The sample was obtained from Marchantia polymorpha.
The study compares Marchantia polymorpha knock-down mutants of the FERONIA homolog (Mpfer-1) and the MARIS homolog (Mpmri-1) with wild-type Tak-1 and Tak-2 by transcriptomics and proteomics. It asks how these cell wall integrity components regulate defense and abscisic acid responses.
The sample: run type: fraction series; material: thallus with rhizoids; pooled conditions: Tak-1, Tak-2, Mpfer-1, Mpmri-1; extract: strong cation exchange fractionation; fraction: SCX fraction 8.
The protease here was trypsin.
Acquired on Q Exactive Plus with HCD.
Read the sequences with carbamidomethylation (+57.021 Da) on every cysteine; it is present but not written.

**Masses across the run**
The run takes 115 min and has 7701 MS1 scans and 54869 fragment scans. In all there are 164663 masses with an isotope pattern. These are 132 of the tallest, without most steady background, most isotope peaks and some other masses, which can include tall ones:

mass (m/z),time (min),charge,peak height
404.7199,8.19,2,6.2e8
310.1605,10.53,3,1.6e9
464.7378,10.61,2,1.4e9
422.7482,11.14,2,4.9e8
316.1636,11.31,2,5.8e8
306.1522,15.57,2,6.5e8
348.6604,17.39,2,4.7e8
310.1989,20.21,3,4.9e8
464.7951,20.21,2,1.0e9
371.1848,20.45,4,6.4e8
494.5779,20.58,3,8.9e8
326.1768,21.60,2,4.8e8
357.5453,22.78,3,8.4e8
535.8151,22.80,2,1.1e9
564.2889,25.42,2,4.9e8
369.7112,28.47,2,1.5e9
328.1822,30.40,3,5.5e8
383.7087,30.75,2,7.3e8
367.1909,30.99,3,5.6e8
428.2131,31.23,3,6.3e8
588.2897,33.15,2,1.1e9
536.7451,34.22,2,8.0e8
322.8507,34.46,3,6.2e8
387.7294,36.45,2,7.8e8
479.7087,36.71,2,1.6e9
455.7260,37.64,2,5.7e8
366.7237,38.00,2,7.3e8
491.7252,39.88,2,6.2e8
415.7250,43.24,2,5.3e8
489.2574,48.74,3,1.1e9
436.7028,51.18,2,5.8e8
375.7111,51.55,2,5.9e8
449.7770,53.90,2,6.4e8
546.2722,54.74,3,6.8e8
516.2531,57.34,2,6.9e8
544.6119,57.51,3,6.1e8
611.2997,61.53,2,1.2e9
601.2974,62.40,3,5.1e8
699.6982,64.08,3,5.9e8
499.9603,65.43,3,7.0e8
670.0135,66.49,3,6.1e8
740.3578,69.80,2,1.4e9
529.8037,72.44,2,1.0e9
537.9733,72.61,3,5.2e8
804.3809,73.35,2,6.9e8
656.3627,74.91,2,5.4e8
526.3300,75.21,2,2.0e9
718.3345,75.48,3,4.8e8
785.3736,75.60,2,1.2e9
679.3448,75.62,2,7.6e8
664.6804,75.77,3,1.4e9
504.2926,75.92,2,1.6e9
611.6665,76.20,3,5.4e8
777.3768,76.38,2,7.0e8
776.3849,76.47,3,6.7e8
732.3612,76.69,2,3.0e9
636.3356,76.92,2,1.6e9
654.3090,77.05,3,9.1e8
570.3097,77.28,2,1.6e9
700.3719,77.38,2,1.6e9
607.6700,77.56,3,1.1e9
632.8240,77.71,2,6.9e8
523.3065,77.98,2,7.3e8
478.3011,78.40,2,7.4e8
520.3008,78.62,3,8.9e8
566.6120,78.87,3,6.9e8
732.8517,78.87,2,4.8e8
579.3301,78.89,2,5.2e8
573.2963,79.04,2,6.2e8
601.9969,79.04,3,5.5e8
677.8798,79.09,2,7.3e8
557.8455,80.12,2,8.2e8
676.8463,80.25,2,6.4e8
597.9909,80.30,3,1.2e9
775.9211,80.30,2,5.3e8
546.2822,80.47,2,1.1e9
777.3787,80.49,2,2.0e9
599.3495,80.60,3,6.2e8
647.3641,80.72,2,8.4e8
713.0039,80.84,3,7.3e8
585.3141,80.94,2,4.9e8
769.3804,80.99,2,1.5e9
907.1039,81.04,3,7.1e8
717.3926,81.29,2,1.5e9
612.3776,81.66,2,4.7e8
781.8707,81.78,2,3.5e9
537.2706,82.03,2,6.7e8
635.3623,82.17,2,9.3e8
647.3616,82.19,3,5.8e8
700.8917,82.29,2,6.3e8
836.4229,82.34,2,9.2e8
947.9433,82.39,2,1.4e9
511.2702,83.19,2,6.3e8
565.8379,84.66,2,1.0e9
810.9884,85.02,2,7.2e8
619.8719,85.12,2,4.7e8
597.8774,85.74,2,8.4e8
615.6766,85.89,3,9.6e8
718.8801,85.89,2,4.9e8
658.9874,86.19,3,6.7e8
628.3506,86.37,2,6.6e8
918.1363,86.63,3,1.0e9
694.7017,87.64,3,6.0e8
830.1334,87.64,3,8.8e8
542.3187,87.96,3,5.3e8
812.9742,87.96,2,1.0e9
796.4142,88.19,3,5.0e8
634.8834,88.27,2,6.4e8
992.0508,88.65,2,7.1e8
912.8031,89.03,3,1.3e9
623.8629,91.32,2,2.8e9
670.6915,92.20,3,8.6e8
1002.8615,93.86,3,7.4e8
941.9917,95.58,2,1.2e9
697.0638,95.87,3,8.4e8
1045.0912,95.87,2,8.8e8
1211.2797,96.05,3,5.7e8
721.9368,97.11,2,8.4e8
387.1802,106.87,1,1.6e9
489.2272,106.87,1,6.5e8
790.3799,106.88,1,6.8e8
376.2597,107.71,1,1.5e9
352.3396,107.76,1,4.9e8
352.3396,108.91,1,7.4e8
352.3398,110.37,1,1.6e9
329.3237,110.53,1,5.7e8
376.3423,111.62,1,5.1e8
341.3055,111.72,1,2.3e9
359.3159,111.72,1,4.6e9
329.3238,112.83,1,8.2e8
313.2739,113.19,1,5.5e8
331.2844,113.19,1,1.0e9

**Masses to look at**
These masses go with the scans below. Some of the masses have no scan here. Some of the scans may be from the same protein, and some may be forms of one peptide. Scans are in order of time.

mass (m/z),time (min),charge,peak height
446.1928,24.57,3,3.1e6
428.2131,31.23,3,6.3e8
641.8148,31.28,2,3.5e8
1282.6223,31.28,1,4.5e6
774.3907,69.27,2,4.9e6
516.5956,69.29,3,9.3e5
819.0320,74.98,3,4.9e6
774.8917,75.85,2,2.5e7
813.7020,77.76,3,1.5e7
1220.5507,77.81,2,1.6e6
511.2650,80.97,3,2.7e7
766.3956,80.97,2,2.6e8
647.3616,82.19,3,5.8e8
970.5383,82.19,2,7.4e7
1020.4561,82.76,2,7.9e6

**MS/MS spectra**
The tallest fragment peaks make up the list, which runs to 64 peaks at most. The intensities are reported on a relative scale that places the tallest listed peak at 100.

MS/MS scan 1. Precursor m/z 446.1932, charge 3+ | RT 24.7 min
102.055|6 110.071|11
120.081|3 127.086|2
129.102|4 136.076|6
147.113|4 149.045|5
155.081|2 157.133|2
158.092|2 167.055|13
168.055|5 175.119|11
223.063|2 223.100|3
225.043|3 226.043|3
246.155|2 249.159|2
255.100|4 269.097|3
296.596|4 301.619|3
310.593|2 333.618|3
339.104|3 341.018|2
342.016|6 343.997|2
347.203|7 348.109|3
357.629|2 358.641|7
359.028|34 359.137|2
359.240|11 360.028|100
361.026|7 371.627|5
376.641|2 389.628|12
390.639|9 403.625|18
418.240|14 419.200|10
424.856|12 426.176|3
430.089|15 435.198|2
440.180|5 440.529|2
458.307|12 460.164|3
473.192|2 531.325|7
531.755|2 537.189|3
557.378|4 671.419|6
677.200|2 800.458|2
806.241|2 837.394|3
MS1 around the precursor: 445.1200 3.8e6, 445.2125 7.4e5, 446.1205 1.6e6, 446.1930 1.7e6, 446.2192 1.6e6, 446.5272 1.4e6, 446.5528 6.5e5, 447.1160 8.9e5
Best hit: M[+15.9949]AHPEGELATAR, carrying a calcium ion in place of two protons (+37.947 Da) at an undetermined site
Estimated probability: 0.75
Alternatives: MAH[+15.9949]PEGELATAR + a calcium ion in place of two protons (+37.947 Da) (site open) (0.10); other (0.15)
Protein: (S)-2-hydroxy-acid oxidase (Mp_1g01210, A0AAF6AK88)
Fragment assignments (top candidate):
102.055|6(imm. E) 110.071|11(imm. H)
120.081|3(?) 127.086|2(?)
129.102|4(?) 136.076|6(?)
147.113|4(?) 149.045|5(?)
155.081|2(b2-64) 157.133|2(?)
158.092|2(y1-17) 167.055|13(?)
168.055|5(?) 175.119|11(y1)
223.063|2(?) 223.100|3(?)
225.043|3(?) 226.043|3(?)
246.155|2(y2) 249.159|2(?)
255.100|4(?) 269.097|3(?)
296.596|4(?) 301.619|3(?)
310.593|2(b5^2) 333.618|3(?)
339.104|3(b6^2) 341.018|2(?)
342.016|6(?) 343.997|2(?)
347.203|7(y3) 348.109|3(?)
357.629|2(?) 358.641|7(?)
359.028|34(?) 359.137|2(?)
359.240|11(?) 360.028|100(?)
361.026|7(?) 371.627|5(?)
376.641|2(?) 389.628|12(?)
390.639|9(?) 403.625|18(b7^2)
418.240|14(y4) 419.200|10(?)
424.856|12(precursor-64^3) 426.176|3(?)
430.089|15(?) 435.198|2(?)
440.180|5(?) 440.529|2(?)
458.307|12(?) 460.164|3(b8^2)
473.192|2(?) 531.325|7(y5)
531.755|2(?) 537.189|3(?)
557.378|4(?) 671.419|6(?)
677.200|2(b6) 800.458|2(?)
806.241|2(b7) 837.394|3(?)

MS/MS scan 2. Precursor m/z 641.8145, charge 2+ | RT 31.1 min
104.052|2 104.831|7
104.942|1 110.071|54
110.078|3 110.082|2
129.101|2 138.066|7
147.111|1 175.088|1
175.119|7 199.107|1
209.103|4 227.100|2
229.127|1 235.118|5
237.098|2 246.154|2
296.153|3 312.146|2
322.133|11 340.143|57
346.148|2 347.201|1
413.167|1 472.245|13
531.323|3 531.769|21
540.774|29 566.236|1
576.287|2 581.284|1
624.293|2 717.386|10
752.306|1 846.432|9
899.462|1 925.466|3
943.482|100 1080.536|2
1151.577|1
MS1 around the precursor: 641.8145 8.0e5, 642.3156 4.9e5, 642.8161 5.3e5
Best hit: MAHPEGELATAR
Estimated probability: 0.99
Protein: (S)-2-hydroxy-acid oxidase (Mp_1g01210, A0AAF6AK88)
Fragment assignments:
104.052|2(imm. M) 104.831|7(?)
104.942|1(?) 110.071|54(imm. H)
110.078|3(?) 110.082|2(?)
129.101|2(?) 138.066|7(?)
147.111|1(?) 175.088|1(a2)
175.119|7(y1) 199.107|1(int(PE-28))
209.103|4(int(AH)) 227.100|2(int(PE))
229.127|1(y2-17) 235.118|5(int(HP))
237.098|2(?) 246.154|2(y2)
296.153|3(?) 312.146|2(a3)
322.133|11(b3-18) 340.143|57(b3)
346.148|2(?) 347.201|1(y3)
413.167|1(int(PEGE)) 472.245|13(y9^2)
531.323|3(y5) 531.769|21(y10-18^2)
540.774|29(y10^2) 566.236|1(b5)
576.287|2(y11^2) 581.284|1(?)
624.293|2(?) 717.386|10(y7)
752.306|1(b7) 846.432|9(y8)
899.462|1(?) 925.466|3(y9-18)
943.482|100(y9) 1080.536|2(y10)
1151.577|1(y11)

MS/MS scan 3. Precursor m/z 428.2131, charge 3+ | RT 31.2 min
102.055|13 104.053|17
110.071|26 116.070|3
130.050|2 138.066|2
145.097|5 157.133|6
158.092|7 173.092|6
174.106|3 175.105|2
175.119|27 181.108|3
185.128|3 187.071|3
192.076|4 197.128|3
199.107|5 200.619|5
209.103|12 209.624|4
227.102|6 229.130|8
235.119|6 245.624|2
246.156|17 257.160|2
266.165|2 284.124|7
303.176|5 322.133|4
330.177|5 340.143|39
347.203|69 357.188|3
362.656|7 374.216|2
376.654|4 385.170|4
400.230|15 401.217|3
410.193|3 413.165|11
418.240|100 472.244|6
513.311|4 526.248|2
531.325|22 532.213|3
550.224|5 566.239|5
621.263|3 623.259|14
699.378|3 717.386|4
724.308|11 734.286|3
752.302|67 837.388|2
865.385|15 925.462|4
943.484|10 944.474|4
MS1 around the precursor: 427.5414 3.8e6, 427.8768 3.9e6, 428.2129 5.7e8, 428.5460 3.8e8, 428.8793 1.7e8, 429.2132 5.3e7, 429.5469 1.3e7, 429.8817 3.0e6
The same neutral mass as scan 2, in a different charge state and at about the same time. Recurring here: scan 2's b7, y1, y2, y3, y5, y7, y9 and y9^2.
Best hit: MAHPEGELATAR
Estimated probability: 0.99
Protein: (S)-2-hydroxy-acid oxidase (Mp_1g01210, A0AAF6AK88)
Fragment assignments:
102.055|13(imm. E) 104.053|17(imm. M)
110.071|26(imm. H) 116.070|3(?)
130.050|2(?) 138.066|2(?)
145.097|5(int(AT-28)) 157.133|6(int(LA-28))
158.092|7(y1-17) 173.092|6(int(AT))
174.106|3(y3^2) 175.105|2(?)
175.119|27(y1) 181.108|3(int(AH-28))
185.128|3(int(LA)) 187.071|3(int(EG))
192.076|4(?) 197.128|3(?)
199.107|5(int(PE-28)) 200.619|5(y4-18^2)
209.103|12(int(AH)) 209.624|4(y4^2)
227.102|6(int(PE)) 229.130|8(y2-17)
235.119|6(int(HP)) 245.624|2(?)
246.156|17(y2) 257.160|2(y5-18^2)
266.165|2(y5^2) 284.124|7(int(PEG))
303.176|5(?) 322.133|4(b3-18)
330.177|5(y3-17) 340.143|39(b3)
347.203|69(y3) 357.188|3(?)
362.656|7(?) 374.216|2(?)
376.654|4(b7^2) 385.170|4(?)
400.230|15(y4-18) 401.217|3(y4-17)
410.193|3(?) 413.165|11(int(PEGE))
418.240|100(y4) 472.244|6(y9^2)
513.311|4(y5-18) 526.248|2(int(PEGEL))
531.325|22(y5) 532.213|3(?)
550.224|5(?) 566.239|5(b5)
621.263|3(?) 623.259|14(b6)
699.378|3(y7-18) 717.386|4(y7)
724.308|11(a7) 734.286|3(b7-18)
752.302|67(b7) 837.388|2(a8)
865.385|15(b8) 925.462|4(?)
943.484|10(y9) 944.474|4(?)

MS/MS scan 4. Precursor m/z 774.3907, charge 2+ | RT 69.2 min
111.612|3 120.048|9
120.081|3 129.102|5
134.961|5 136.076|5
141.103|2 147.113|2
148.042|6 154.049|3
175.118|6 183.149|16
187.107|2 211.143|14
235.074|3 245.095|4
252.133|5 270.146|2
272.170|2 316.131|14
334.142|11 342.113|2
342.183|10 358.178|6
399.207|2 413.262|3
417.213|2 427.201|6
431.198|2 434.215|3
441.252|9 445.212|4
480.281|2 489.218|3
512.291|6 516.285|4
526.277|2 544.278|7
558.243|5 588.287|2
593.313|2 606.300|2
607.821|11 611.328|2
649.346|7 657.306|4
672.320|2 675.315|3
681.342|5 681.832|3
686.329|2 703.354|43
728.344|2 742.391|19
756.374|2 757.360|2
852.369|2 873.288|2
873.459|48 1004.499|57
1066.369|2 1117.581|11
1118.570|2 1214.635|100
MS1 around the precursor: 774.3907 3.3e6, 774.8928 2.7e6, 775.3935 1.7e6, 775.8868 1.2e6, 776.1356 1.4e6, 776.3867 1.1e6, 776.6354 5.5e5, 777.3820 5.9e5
Best hit: VSM[+15.9949]PIMVAPTAMQR
Estimated probability: 0.99
Protein: (S)-2-hydroxy-acid oxidase (Mp_1g01210, A0AAF6AK88)
Fragment assignments:
111.612|3(?) 120.048|9(?)
120.081|3(?) 129.102|5(?)
134.961|5(?) 136.076|5(?)
141.103|2(?) 147.113|2(?)
148.042|6(?) 154.049|3(?)
175.118|6(y1) 183.149|16(int(PI-28))
187.107|2(b2) 211.143|14(int(PI))
235.074|3(int(SM[+15.9949])) 245.095|4(int(M[+15.9949]P))
252.133|5(?) 270.146|2(b3-64)
272.170|2(?) 316.131|14(b3-18)
334.142|11(b3) 342.113|2(?)
342.183|10(int(PIM)) 358.178|6(int(M[+15.9949]PI))
399.207|2(int(MVAP)) 413.262|3(?)
417.213|2(?) 427.201|6(?)
431.198|2(b4) 434.215|3(y3)
441.252|9(int(PIMV)) 445.212|4(int(SM[+15.9949]PI))
480.281|2(b5-64) 489.218|3(int(M[+15.9949]PIM))
512.291|6(int(PIMVA)) 516.285|4(a5)
526.277|2(?) 544.278|7(b5)
558.243|5(?) 588.287|2(y5-18)
593.313|2(?) 606.300|2(y5)
607.821|11(y11^2) 611.328|2(?)
649.346|7(?) 657.306|4(b6-18)
672.320|2(?) 675.315|3(b6)
681.342|5(y12^2) 681.832|3(?)
686.329|2(y6-17) 703.354|43(y6)
728.344|2(?) 742.391|19(precursor-64^2)
756.374|2(b7-18) 757.360|2(y7-17)
852.369|2(?) 873.288|2(?)
873.459|48(y8) 1004.499|57(y9)
1066.369|2(?) 1117.581|11(y10)
1118.570|2(?) 1214.635|100(y11)

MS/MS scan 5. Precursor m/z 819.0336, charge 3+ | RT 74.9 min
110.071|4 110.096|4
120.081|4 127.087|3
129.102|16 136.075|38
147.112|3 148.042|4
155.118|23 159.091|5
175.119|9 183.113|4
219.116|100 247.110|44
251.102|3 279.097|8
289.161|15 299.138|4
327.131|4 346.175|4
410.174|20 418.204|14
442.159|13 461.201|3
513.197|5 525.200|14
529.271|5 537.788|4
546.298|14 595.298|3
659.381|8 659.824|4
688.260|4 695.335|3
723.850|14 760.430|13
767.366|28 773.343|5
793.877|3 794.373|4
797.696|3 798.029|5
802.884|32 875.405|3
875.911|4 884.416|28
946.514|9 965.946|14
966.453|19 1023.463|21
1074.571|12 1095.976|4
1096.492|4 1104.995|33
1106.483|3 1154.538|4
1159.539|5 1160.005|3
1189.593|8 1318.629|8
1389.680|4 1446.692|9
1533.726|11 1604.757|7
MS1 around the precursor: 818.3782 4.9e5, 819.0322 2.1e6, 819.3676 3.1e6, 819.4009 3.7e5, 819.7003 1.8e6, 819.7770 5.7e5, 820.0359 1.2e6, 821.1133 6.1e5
Best hit: M[+15.9949]VYDYYASGAEDQWTLKENR
Estimated probability: 0.99
Protein: (S)-2-hydroxy-acid oxidase (Mp_1g01210, A0AAF6AK88)
Fragment assignments:
110.071|4(?) 110.096|4(?)
120.081|4(?) 127.087|3(?)
129.102|16(?) 136.075|38(imm. Y)
147.112|3(?) 148.042|4(?)
155.118|23(?) 159.091|5(imm. W)
175.119|9(y1) 183.113|4(b2-64)
219.116|100(a2) 247.110|44(b2)
251.102|3(int(YD-28)) 279.097|8(int(YD))
289.161|15(y2) 299.138|4(int(YY-28))
327.131|4(int(YY)) 346.175|4(b3-64)
410.174|20(b3) 418.204|14(y3)
442.159|13(int(YDY)) 461.201|3(b4-64)
513.197|5(int(DYYA)) 525.200|14(b4)
529.271|5(y4-17) 537.788|4(y8^2)
546.298|14(y4) 595.298|3(y9^2)
659.381|8(y5) 659.824|4(y10^2)
688.260|4(b5) 695.335|3(y11^2)
723.850|14(y12^2) 760.430|13(y6)
767.366|28(y13^2) 773.343|5(?)
793.877|3(y14-18^2) 794.373|4(y14-17^2)
797.696|3(precursor-64^3) 798.029|5(precursor-64^3 iso1)
802.884|32(y14^2) 875.405|3(y15-18^2)
875.911|4(y15-17^2) 884.416|28(y15^2)
946.514|9(y7) 965.946|14(y16^2)
966.453|19(y16^2 iso1) 1023.463|21(y17^2)
1074.571|12(y8) 1095.976|4(y18-18^2)
1096.492|4(?) 1104.995|33(y18^2)
1106.483|3(?) 1154.538|4(y19^2)
1159.539|5(?) 1160.005|3(?)
1189.593|8(y9) 1318.629|8(y10)
1389.680|4(y11) 1446.692|9(y12)
1533.726|11(y13) 1604.757|7(y14)

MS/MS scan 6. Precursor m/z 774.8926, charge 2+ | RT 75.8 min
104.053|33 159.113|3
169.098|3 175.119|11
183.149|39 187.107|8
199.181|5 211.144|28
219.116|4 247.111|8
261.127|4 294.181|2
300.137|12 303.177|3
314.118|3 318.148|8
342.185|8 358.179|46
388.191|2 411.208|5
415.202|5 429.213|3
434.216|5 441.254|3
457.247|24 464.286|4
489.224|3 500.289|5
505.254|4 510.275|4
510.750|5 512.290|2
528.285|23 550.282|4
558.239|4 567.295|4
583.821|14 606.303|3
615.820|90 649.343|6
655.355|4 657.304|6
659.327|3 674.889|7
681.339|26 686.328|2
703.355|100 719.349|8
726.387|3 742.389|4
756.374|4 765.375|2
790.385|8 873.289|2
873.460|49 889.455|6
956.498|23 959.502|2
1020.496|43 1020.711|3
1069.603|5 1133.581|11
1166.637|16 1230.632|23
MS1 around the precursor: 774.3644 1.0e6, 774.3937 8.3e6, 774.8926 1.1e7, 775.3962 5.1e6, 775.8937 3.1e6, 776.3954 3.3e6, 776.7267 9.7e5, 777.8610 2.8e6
Best hit: VSMPIM[+15.9949]VAPTAMQR with an M+1 precursor
Estimated probability: 0.99
Protein: (S)-2-hydroxy-acid oxidase (Mp_1g01210, A0AAF6AK88)
Fragment assignments:
104.053|33(imm. M) 159.113|3(a2)
169.098|3(b2-18) 175.119|11(y1)
183.149|39(int(PI-28)) 187.107|8(b2)
199.181|5(?) 211.144|28(int(PI))
219.116|4(int(M[+15.9949]V-28)) 247.111|8(int(M[+15.9949]V))
261.127|4(int(IM[+15.9949])) 294.181|2(?)
300.137|12(b3-18) 303.177|3(y2)
314.118|3(?) 318.148|8(b3)
342.185|8(int(MPI)) 358.179|46(int(PIM[+15.9949]))
388.191|2(?) 411.208|5(?)
415.202|5(b4) 429.213|3(int(SMPI))
434.216|5(y3) 441.254|3(?)
457.247|24(int(PIM[+15.9949]V)) 464.286|4(?)
489.224|3(?) 500.289|5(a5)
505.254|4(y4) 510.275|4(b5-18)
510.750|5(y9^2) 512.290|2(?)
528.285|23(b5) 550.282|4(?)
558.239|4(?) 567.295|4(y10^2)
583.821|14(y11-64^2) 606.303|3(y5)
615.820|90(y11^2) 649.343|6(y12-64^2)
655.355|4(?) 657.304|6(b6-18)
659.327|3(?) 674.889|7(?)
681.339|26(y12^2) 686.328|2(y6-17)
703.355|100(y6) 719.349|8(?)
726.387|3(?) 742.389|4(precursor-64^2)
756.374|4(b7-18) 765.375|2(?)
790.385|8(?) 873.289|2(?)
873.460|49(y8) 889.455|6(?)
956.498|23(y9-64) 959.502|2(?)
1020.496|43(y9) 1020.711|3(?)
1069.603|5(?) 1133.581|11(y10)
1166.637|16(y11-64) 1230.632|23(y11)

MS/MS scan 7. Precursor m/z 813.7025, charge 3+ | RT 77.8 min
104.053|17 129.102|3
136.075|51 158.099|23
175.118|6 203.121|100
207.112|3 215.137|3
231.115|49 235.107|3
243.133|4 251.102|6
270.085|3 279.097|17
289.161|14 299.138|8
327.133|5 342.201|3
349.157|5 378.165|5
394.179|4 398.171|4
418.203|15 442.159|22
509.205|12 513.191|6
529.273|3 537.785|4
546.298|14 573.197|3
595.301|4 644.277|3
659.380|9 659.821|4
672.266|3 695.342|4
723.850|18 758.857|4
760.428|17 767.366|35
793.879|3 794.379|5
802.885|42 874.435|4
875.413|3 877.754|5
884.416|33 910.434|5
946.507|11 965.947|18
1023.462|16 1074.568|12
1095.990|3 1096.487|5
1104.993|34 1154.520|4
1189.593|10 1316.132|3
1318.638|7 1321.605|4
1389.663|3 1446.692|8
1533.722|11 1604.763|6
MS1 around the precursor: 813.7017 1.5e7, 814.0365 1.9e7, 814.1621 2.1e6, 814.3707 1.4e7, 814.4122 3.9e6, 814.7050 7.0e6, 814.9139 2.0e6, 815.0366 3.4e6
Against scan 5, the neutral mass is about 15.99 Da lighter. Recurring here: that scan's y13^2, y14, y14^2, y15^2, y16^2, y17^2, y18^2 and y19^2. Shifted by that mass: that scan's b2 to 231.115, b3 to 394.179, b4 to 509.205, b5 to 672.266.
Best hit: MVYDYYASGAEDQWTLKENR
Estimated probability: 0.99
Protein: (S)-2-hydroxy-acid oxidase (Mp_1g01210, A0AAF6AK88)
Fragment assignments:
104.053|17(imm. M) 129.102|3(?)
136.075|51(imm. Y) 158.099|23(?)
175.118|6(y1) 203.121|100(a2)
207.112|3(int(YA-28)) 215.137|3(int(TL))
231.115|49(b2) 235.107|3(int(YA))
243.133|4(?) 251.102|6(int(YD-28))
270.085|3(?) 279.097|17(int(YD))
289.161|14(y2) 299.138|8(int(YY-28))
327.133|5(int(YY)) 342.201|3(?)
349.157|5(?) 378.165|5(int(VYD))
394.179|4(b3) 398.171|4(int(YYA))
418.203|15(y3) 442.159|22(int(YDY))
509.205|12(b4) 513.191|6(?)
529.273|3(y4-17) 537.785|4(y8^2)
546.298|14(y4) 573.197|3(?)
595.301|4(y9^2) 644.277|3(a5)
659.380|9(y5) 659.821|4(y10^2)
672.266|3(b5) 695.342|4(y11^2)
723.850|18(y12^2) 758.857|4(y13-17^2)
760.428|17(y6) 767.366|35(y13^2)
793.879|3(y14-18^2) 794.379|5(y14-18^2 iso1)
802.885|42(y14^2) 874.435|4(?)
875.413|3(y15-18^2) 877.754|5(?)
884.416|33(y15^2) 910.434|5(?)
946.507|11(y7) 965.947|18(y16^2)
1023.462|16(y17^2) 1074.568|12(y8)
1095.990|3(y18-18^2) 1096.487|5(y18-17^2)
1104.993|34(y18^2) 1154.520|4(y19^2)
1189.593|10(y9) 1316.132|3(?)
1318.638|7(y10) 1321.605|4(?)
1389.663|3(y11) 1446.692|8(y12)
1533.722|11(y13) 1604.763|6(y14)

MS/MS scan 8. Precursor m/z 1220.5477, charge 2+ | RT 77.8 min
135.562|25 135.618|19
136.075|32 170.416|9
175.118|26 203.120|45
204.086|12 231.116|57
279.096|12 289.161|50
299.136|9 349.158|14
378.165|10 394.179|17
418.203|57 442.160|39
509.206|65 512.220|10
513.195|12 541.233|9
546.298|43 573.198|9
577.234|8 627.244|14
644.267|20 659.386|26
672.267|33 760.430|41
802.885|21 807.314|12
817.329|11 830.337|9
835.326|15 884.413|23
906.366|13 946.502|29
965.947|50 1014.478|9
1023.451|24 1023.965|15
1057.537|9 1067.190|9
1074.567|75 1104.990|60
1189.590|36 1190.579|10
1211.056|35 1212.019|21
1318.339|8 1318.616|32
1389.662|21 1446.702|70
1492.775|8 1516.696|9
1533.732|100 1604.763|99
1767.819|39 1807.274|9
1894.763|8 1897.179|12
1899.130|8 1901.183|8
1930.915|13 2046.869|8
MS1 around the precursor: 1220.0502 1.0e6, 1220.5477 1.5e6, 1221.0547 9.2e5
Best hit: MVYDYYASGAEDQWTLKENR with an M+1 precursor
Estimated probability: 0.99
Protein: (S)-2-hydroxy-acid oxidase (Mp_1g01210, A0AAF6AK88)
Fragment assignments:
135.562|25(?) 135.618|19(?)
136.075|32(imm. Y) 170.416|9(?)
175.118|26(y1) 203.120|45(a2)
204.086|12(?) 231.116|57(b2)
279.096|12(int(YD)) 289.161|50(y2)
299.136|9(?) 349.158|14(?)
378.165|10(int(VYD)) 394.179|17(b3)
418.203|57(y3) 442.160|39(int(YDY))
509.206|65(b4) 512.220|10(?)
513.195|12(int(DYYA)) 541.233|9(?)
546.298|43(y4) 573.198|9(?)
577.234|8(?) 627.244|14(?)
644.267|20(?) 659.386|26(y5)
672.267|33(b5) 760.430|41(y6)
802.885|21(y14^2) 807.314|12(?)
817.329|11(b6-18) 830.337|9(?)
835.326|15(b6) 884.413|23(y15^2)
906.366|13(b7) 946.502|29(y7)
965.947|50(y16^2) 1014.478|9(?)
1023.451|24(y17^2) 1023.965|15(?)
1057.537|9(y8-17) 1067.190|9(?)
1074.567|75(y8) 1104.990|60(y18^2)
1189.590|36(y9) 1190.579|10(?)
1211.056|35(precursor-18^2) 1212.019|21(?)
1318.339|8(?) 1318.616|32(?)
1389.662|21(y11) 1446.702|70(y12)
1492.775|8(?) 1516.696|9(y13-17)
1533.732|100(y13) 1604.763|99(y14)
1767.819|39(y15) 1807.274|9(?)
1894.763|8(?) 1897.179|12(?)
1899.130|8(?) 1901.183|8(?)
1930.915|13(?) 2046.869|8(?)

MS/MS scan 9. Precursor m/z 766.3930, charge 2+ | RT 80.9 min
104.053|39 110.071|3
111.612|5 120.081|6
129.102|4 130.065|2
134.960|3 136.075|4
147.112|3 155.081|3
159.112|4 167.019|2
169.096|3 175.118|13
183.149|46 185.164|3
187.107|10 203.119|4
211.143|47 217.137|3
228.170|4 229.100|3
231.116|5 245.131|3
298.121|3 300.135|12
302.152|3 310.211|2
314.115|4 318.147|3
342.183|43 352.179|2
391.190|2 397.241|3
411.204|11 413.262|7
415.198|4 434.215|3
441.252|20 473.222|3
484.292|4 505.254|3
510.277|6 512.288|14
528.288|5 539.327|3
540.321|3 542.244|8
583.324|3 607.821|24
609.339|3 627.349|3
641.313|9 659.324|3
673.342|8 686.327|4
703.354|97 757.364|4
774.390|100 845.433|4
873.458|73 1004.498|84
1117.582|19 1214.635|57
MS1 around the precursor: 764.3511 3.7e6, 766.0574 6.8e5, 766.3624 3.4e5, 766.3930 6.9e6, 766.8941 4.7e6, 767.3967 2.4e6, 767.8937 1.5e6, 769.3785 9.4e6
Relative to scan 4, this peptide measures about 16.00 Da lighter. The peaks in common include that scan's y1, y3, y6, y8, y9, y10, y11 and y11^2. Shifted by that mass, divided by the ion's charge: that scan's b3 to 318.147, b4 to 415.198, b5 to 528.288, b6 to 659.324, y12^2 to 673.342.
Best hit: VSMPIMVAPTAMQR
Estimated probability: 0.99
Protein: (S)-2-hydroxy-acid oxidase (Mp_1g01210, A0AAF6AK88)
Fragment assignments:
104.053|39(imm. M) 110.071|3(?)
111.612|5(?) 120.081|6(?)
129.102|4(?) 130.065|2(?)
134.960|3(?) 136.075|4(?)
147.112|3(?) 155.081|3(?)
159.112|4(a2) 167.019|2(?)
169.096|3(b2-18) 175.118|13(y1)
183.149|46(int(PI-28)) 185.164|3(?)
187.107|10(b2) 203.119|4(int(MV-28))
211.143|47(int(PI)) 217.137|3(int(IM-28))
228.170|4(?) 229.100|3(int(MP))
231.116|5(int(MV)) 245.131|3(int(IM))
298.121|3(?) 300.135|12(b3-18)
302.152|3(int(MVA)) 310.211|2(?)
314.115|4(?) 318.147|3(b3)
342.183|43(int(MPI)) 352.179|2(?)
391.190|2(?) 397.241|3(?)
411.204|11(?) 413.262|7(?)
415.198|4(b4) 434.215|3(y3)
441.252|20(int(PIMV)) 473.222|3(int(MPIM))
484.292|4(?) 505.254|3(y4)
510.277|6(b5-18) 512.288|14(int(PIMVA))
528.288|5(b5) 539.327|3(?)
540.321|3(?) 542.244|8(?)
583.324|3(?) 607.821|24(y11^2)
609.339|3(int(PIMVAP)) 627.349|3(?)
641.313|9(b6-18) 659.324|3(b6)
673.342|8(y12^2) 686.327|4(y6-17)
703.354|97(y6) 757.364|4(y7-17)
774.390|100(y7) 845.433|4(?)
873.458|73(y8) 1004.498|84(y9)
1117.582|19(y10) 1214.635|57(y11)

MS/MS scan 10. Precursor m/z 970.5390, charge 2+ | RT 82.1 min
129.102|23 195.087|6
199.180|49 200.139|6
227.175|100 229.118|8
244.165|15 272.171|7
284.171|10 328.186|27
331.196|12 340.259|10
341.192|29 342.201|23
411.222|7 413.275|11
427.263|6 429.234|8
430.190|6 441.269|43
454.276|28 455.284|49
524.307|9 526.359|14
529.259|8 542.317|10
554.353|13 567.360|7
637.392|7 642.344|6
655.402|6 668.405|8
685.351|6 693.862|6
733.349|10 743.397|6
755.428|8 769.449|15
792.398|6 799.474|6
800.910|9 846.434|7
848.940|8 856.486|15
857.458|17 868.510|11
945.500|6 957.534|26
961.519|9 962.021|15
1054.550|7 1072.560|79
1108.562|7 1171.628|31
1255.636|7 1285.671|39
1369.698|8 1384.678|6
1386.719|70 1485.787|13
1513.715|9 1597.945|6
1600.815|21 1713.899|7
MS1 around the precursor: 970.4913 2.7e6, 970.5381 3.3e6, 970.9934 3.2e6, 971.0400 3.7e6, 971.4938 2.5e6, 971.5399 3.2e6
Best hit: ILIDVTNVDTSTTILGHK
Estimated probability: 0.99
Protein: (S)-2-hydroxy-acid oxidase (Mp_1g01210, A0AAF6AK88)
Fragment assignments:
129.102|23(y1-18) 195.087|6(int(GH))
199.180|49(a2) 200.139|6(?)
227.175|100(b2) 229.118|8(int(ID))
244.165|15(?) 272.171|7(?)
284.171|10(y2) 328.186|27(int(IDV))
331.196|12(?) 340.259|10(b3)
341.192|29(y3) 342.201|23(int(LID))
411.222|7(?) 413.275|11(?)
427.263|6(?) 429.234|8(int(IDVT))
430.190|6(int(DVTN)) 441.269|43(int(LIDV))
454.276|28(y4) 455.284|49(b4)
524.307|9(?) 526.359|14(a5)
529.259|8(?) 542.317|10(?)
554.353|13(b5) 567.360|7(y5)
637.392|7(b6-18) 642.344|6(?)
655.402|6(b6) 668.405|8(y6)
685.351|6(y13-17^2) 693.862|6(y13^2)
733.349|10(?) 743.397|6(y14^2)
755.428|8(?) 769.449|15(b7)
792.398|6(y15-17^2) 799.474|6(?)
800.910|9(y15^2) 846.434|7(?)
848.940|8(y16-17^2) 856.486|15(y8)
857.458|17(y16^2) 868.510|11(b8)
945.500|6(?) 957.534|26(y9)
961.519|9(?) 962.021|15(precursor-17^2)
1054.550|7(y10-18) 1072.560|79(y10)
1108.562|7(?) 1171.628|31(?)
1255.636|7(b12-17) 1285.671|39(y12)
1369.698|8(y13-17) 1384.678|6(?)
1386.719|70(y13) 1485.787|13(y14)
1513.715|9(?) 1597.945|6(?)
1600.815|21(y15) 1713.899|7(y16)
Likely co-fragmented peptide: KAQVEEFYVITWDSPK, 2+, precursor 970.49. Ions: b2 200.139, y2 244.165, y3 331.196, b4 427.263, y6 733.349, y7 846.434, y8 945.500, y9 1108.562, y11 1384.678, y12 1513.715

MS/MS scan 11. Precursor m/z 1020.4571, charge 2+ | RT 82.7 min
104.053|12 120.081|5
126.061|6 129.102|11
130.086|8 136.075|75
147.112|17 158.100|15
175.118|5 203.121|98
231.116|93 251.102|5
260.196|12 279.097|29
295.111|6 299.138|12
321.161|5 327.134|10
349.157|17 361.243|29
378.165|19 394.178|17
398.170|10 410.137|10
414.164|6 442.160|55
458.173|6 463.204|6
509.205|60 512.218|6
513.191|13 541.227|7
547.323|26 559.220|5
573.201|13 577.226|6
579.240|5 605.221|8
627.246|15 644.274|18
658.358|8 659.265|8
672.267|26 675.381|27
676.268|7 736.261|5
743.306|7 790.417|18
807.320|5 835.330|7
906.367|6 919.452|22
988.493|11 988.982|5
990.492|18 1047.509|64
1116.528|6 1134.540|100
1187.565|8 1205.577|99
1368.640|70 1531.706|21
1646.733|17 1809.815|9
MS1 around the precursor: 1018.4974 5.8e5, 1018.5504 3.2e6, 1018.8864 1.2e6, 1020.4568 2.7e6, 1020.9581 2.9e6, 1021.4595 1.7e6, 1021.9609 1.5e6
Compared with scan 7, the neutral mass is about 399.19 Da lighter. Shared peaks include scan 7's b2, b3, b4 and b5. Moved by the same mass: that scan's y4 to 147.112 (y1 here), y5 to 260.196 (y2 here), y6 to 361.243 (y3 here), y7 to 547.323 (y4 here), y8 to 675.381 (y5 here).
Best hit: MVYDYYASGAEDQWTLK
Estimated probability: 0.99
Protein: (S)-2-hydroxy-acid oxidase (Mp_1g01210, A0AAF6AK88)
Fragment assignments:
104.053|12(imm. M) 120.081|5(?)
126.061|6(?) 129.102|11(y1-18)
130.086|8(y1-17) 136.075|75(imm. Y)
147.112|17(y1) 158.100|15(?)
175.118|5(?) 203.121|98(a2)
231.116|93(b2) 251.102|5(int(YD-28))
260.196|12(y2) 279.097|29(int(YD))
295.111|6(?) 299.138|12(int(YY-28))
321.161|5(?) 327.134|10(int(YY))
349.157|17(?) 361.243|29(y3)
378.165|19(int(VYD)) 394.178|17(b3)
398.170|10(int(YYA)) 410.137|10(?)
414.164|6(?) 442.160|55(int(YDY))
458.173|6(?) 463.204|6(?)
509.205|60(b4) 512.218|6(?)
513.191|13(?) 541.227|7(int(VYDY))
547.323|26(y4) 559.220|5(?)
573.201|13(?) 577.226|6(?)
579.240|5(?) 605.221|8(int(YDYY))
627.246|15(?) 644.274|18(a5)
658.358|8(y5-17) 659.265|8(?)
672.267|26(b5) 675.381|27(y5)
676.268|7(?) 736.261|5(?)
743.306|7(?) 790.417|18(?)
807.320|5(?) 835.330|7(b6)
906.367|6(b7) 919.452|22(y7)
988.493|11(?) 988.982|5(?)
990.492|18(y8) 1047.509|64(y9)
1116.528|6(y10-18) 1134.540|100(y10)
1187.565|8(y11-18) 1205.577|99(y11)
1368.640|70(y12) 1531.706|21(y13)
1646.733|17(y14) 1809.815|9(?)

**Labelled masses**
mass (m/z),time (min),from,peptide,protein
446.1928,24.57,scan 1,"M[+15.9949]AHPEGELATAR, carrying a calcium ion in place of two protons (+37.947 Da) at an undetermined site (site uncertain)",(S)-2-hydroxy-acid oxidase (A0AAF6AK88)
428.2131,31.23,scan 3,MAHPEGELATAR,(S)-2-hydroxy-acid oxidase (A0AAF6AK88)
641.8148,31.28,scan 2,MAHPEGELATAR,(S)-2-hydroxy-acid oxidase (A0AAF6AK88)
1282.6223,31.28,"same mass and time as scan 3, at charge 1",MAHPEGELATAR,(S)-2-hydroxy-acid oxidase (A0AAF6AK88)
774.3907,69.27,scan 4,VSM[+15.9949]PIMVAPTAMQR,(S)-2-hydroxy-acid oxidase (A0AAF6AK88)
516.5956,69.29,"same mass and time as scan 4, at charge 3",VSM[+15.9949]PIMVAPTAMQR,(S)-2-hydroxy-acid oxidase (A0AAF6AK88)
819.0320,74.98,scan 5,M[+15.9949]VYDYYASGAEDQWTLKENR,(S)-2-hydroxy-acid oxidase (A0AAF6AK88)
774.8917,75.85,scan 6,VSMPIM[+15.9949]VAPTAMQR with an M+1 precursor,(S)-2-hydroxy-acid oxidase (A0AAF6AK88)
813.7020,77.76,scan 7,MVYDYYASGAEDQWTLKENR,(S)-2-hydroxy-acid oxidase (A0AAF6AK88)
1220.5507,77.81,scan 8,MVYDYYASGAEDQWTLKENR with an M+1 precursor,(S)-2-hydroxy-acid oxidase (A0AAF6AK88)
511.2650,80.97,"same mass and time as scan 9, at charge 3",VSMPIMVAPTAMQR,(S)-2-hydroxy-acid oxidase (A0AAF6AK88)
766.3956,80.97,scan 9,VSMPIMVAPTAMQR,(S)-2-hydroxy-acid oxidase (A0AAF6AK88)
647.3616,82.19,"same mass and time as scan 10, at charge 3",ILIDVTNVDTSTTILGHK,(S)-2-hydroxy-acid oxidase (A0AAF6AK88)
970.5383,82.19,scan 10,ILIDVTNVDTSTTILGHK,(S)-2-hydroxy-acid oxidase (A0AAF6AK88)
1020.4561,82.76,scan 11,MVYDYYASGAEDQWTLK,(S)-2-hydroxy-acid oxidase (A0AAF6AK88)

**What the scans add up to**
- Scans 1, 2, 3, 4, 5, 6, 7, 8, 9, 10 and 11: 5 peptides of (S)-2-hydroxy-acid oxidase (Mp_1g01210, A0AAF6AK88). These scans cover residues 25-44 and 56-99 of its 378 residues.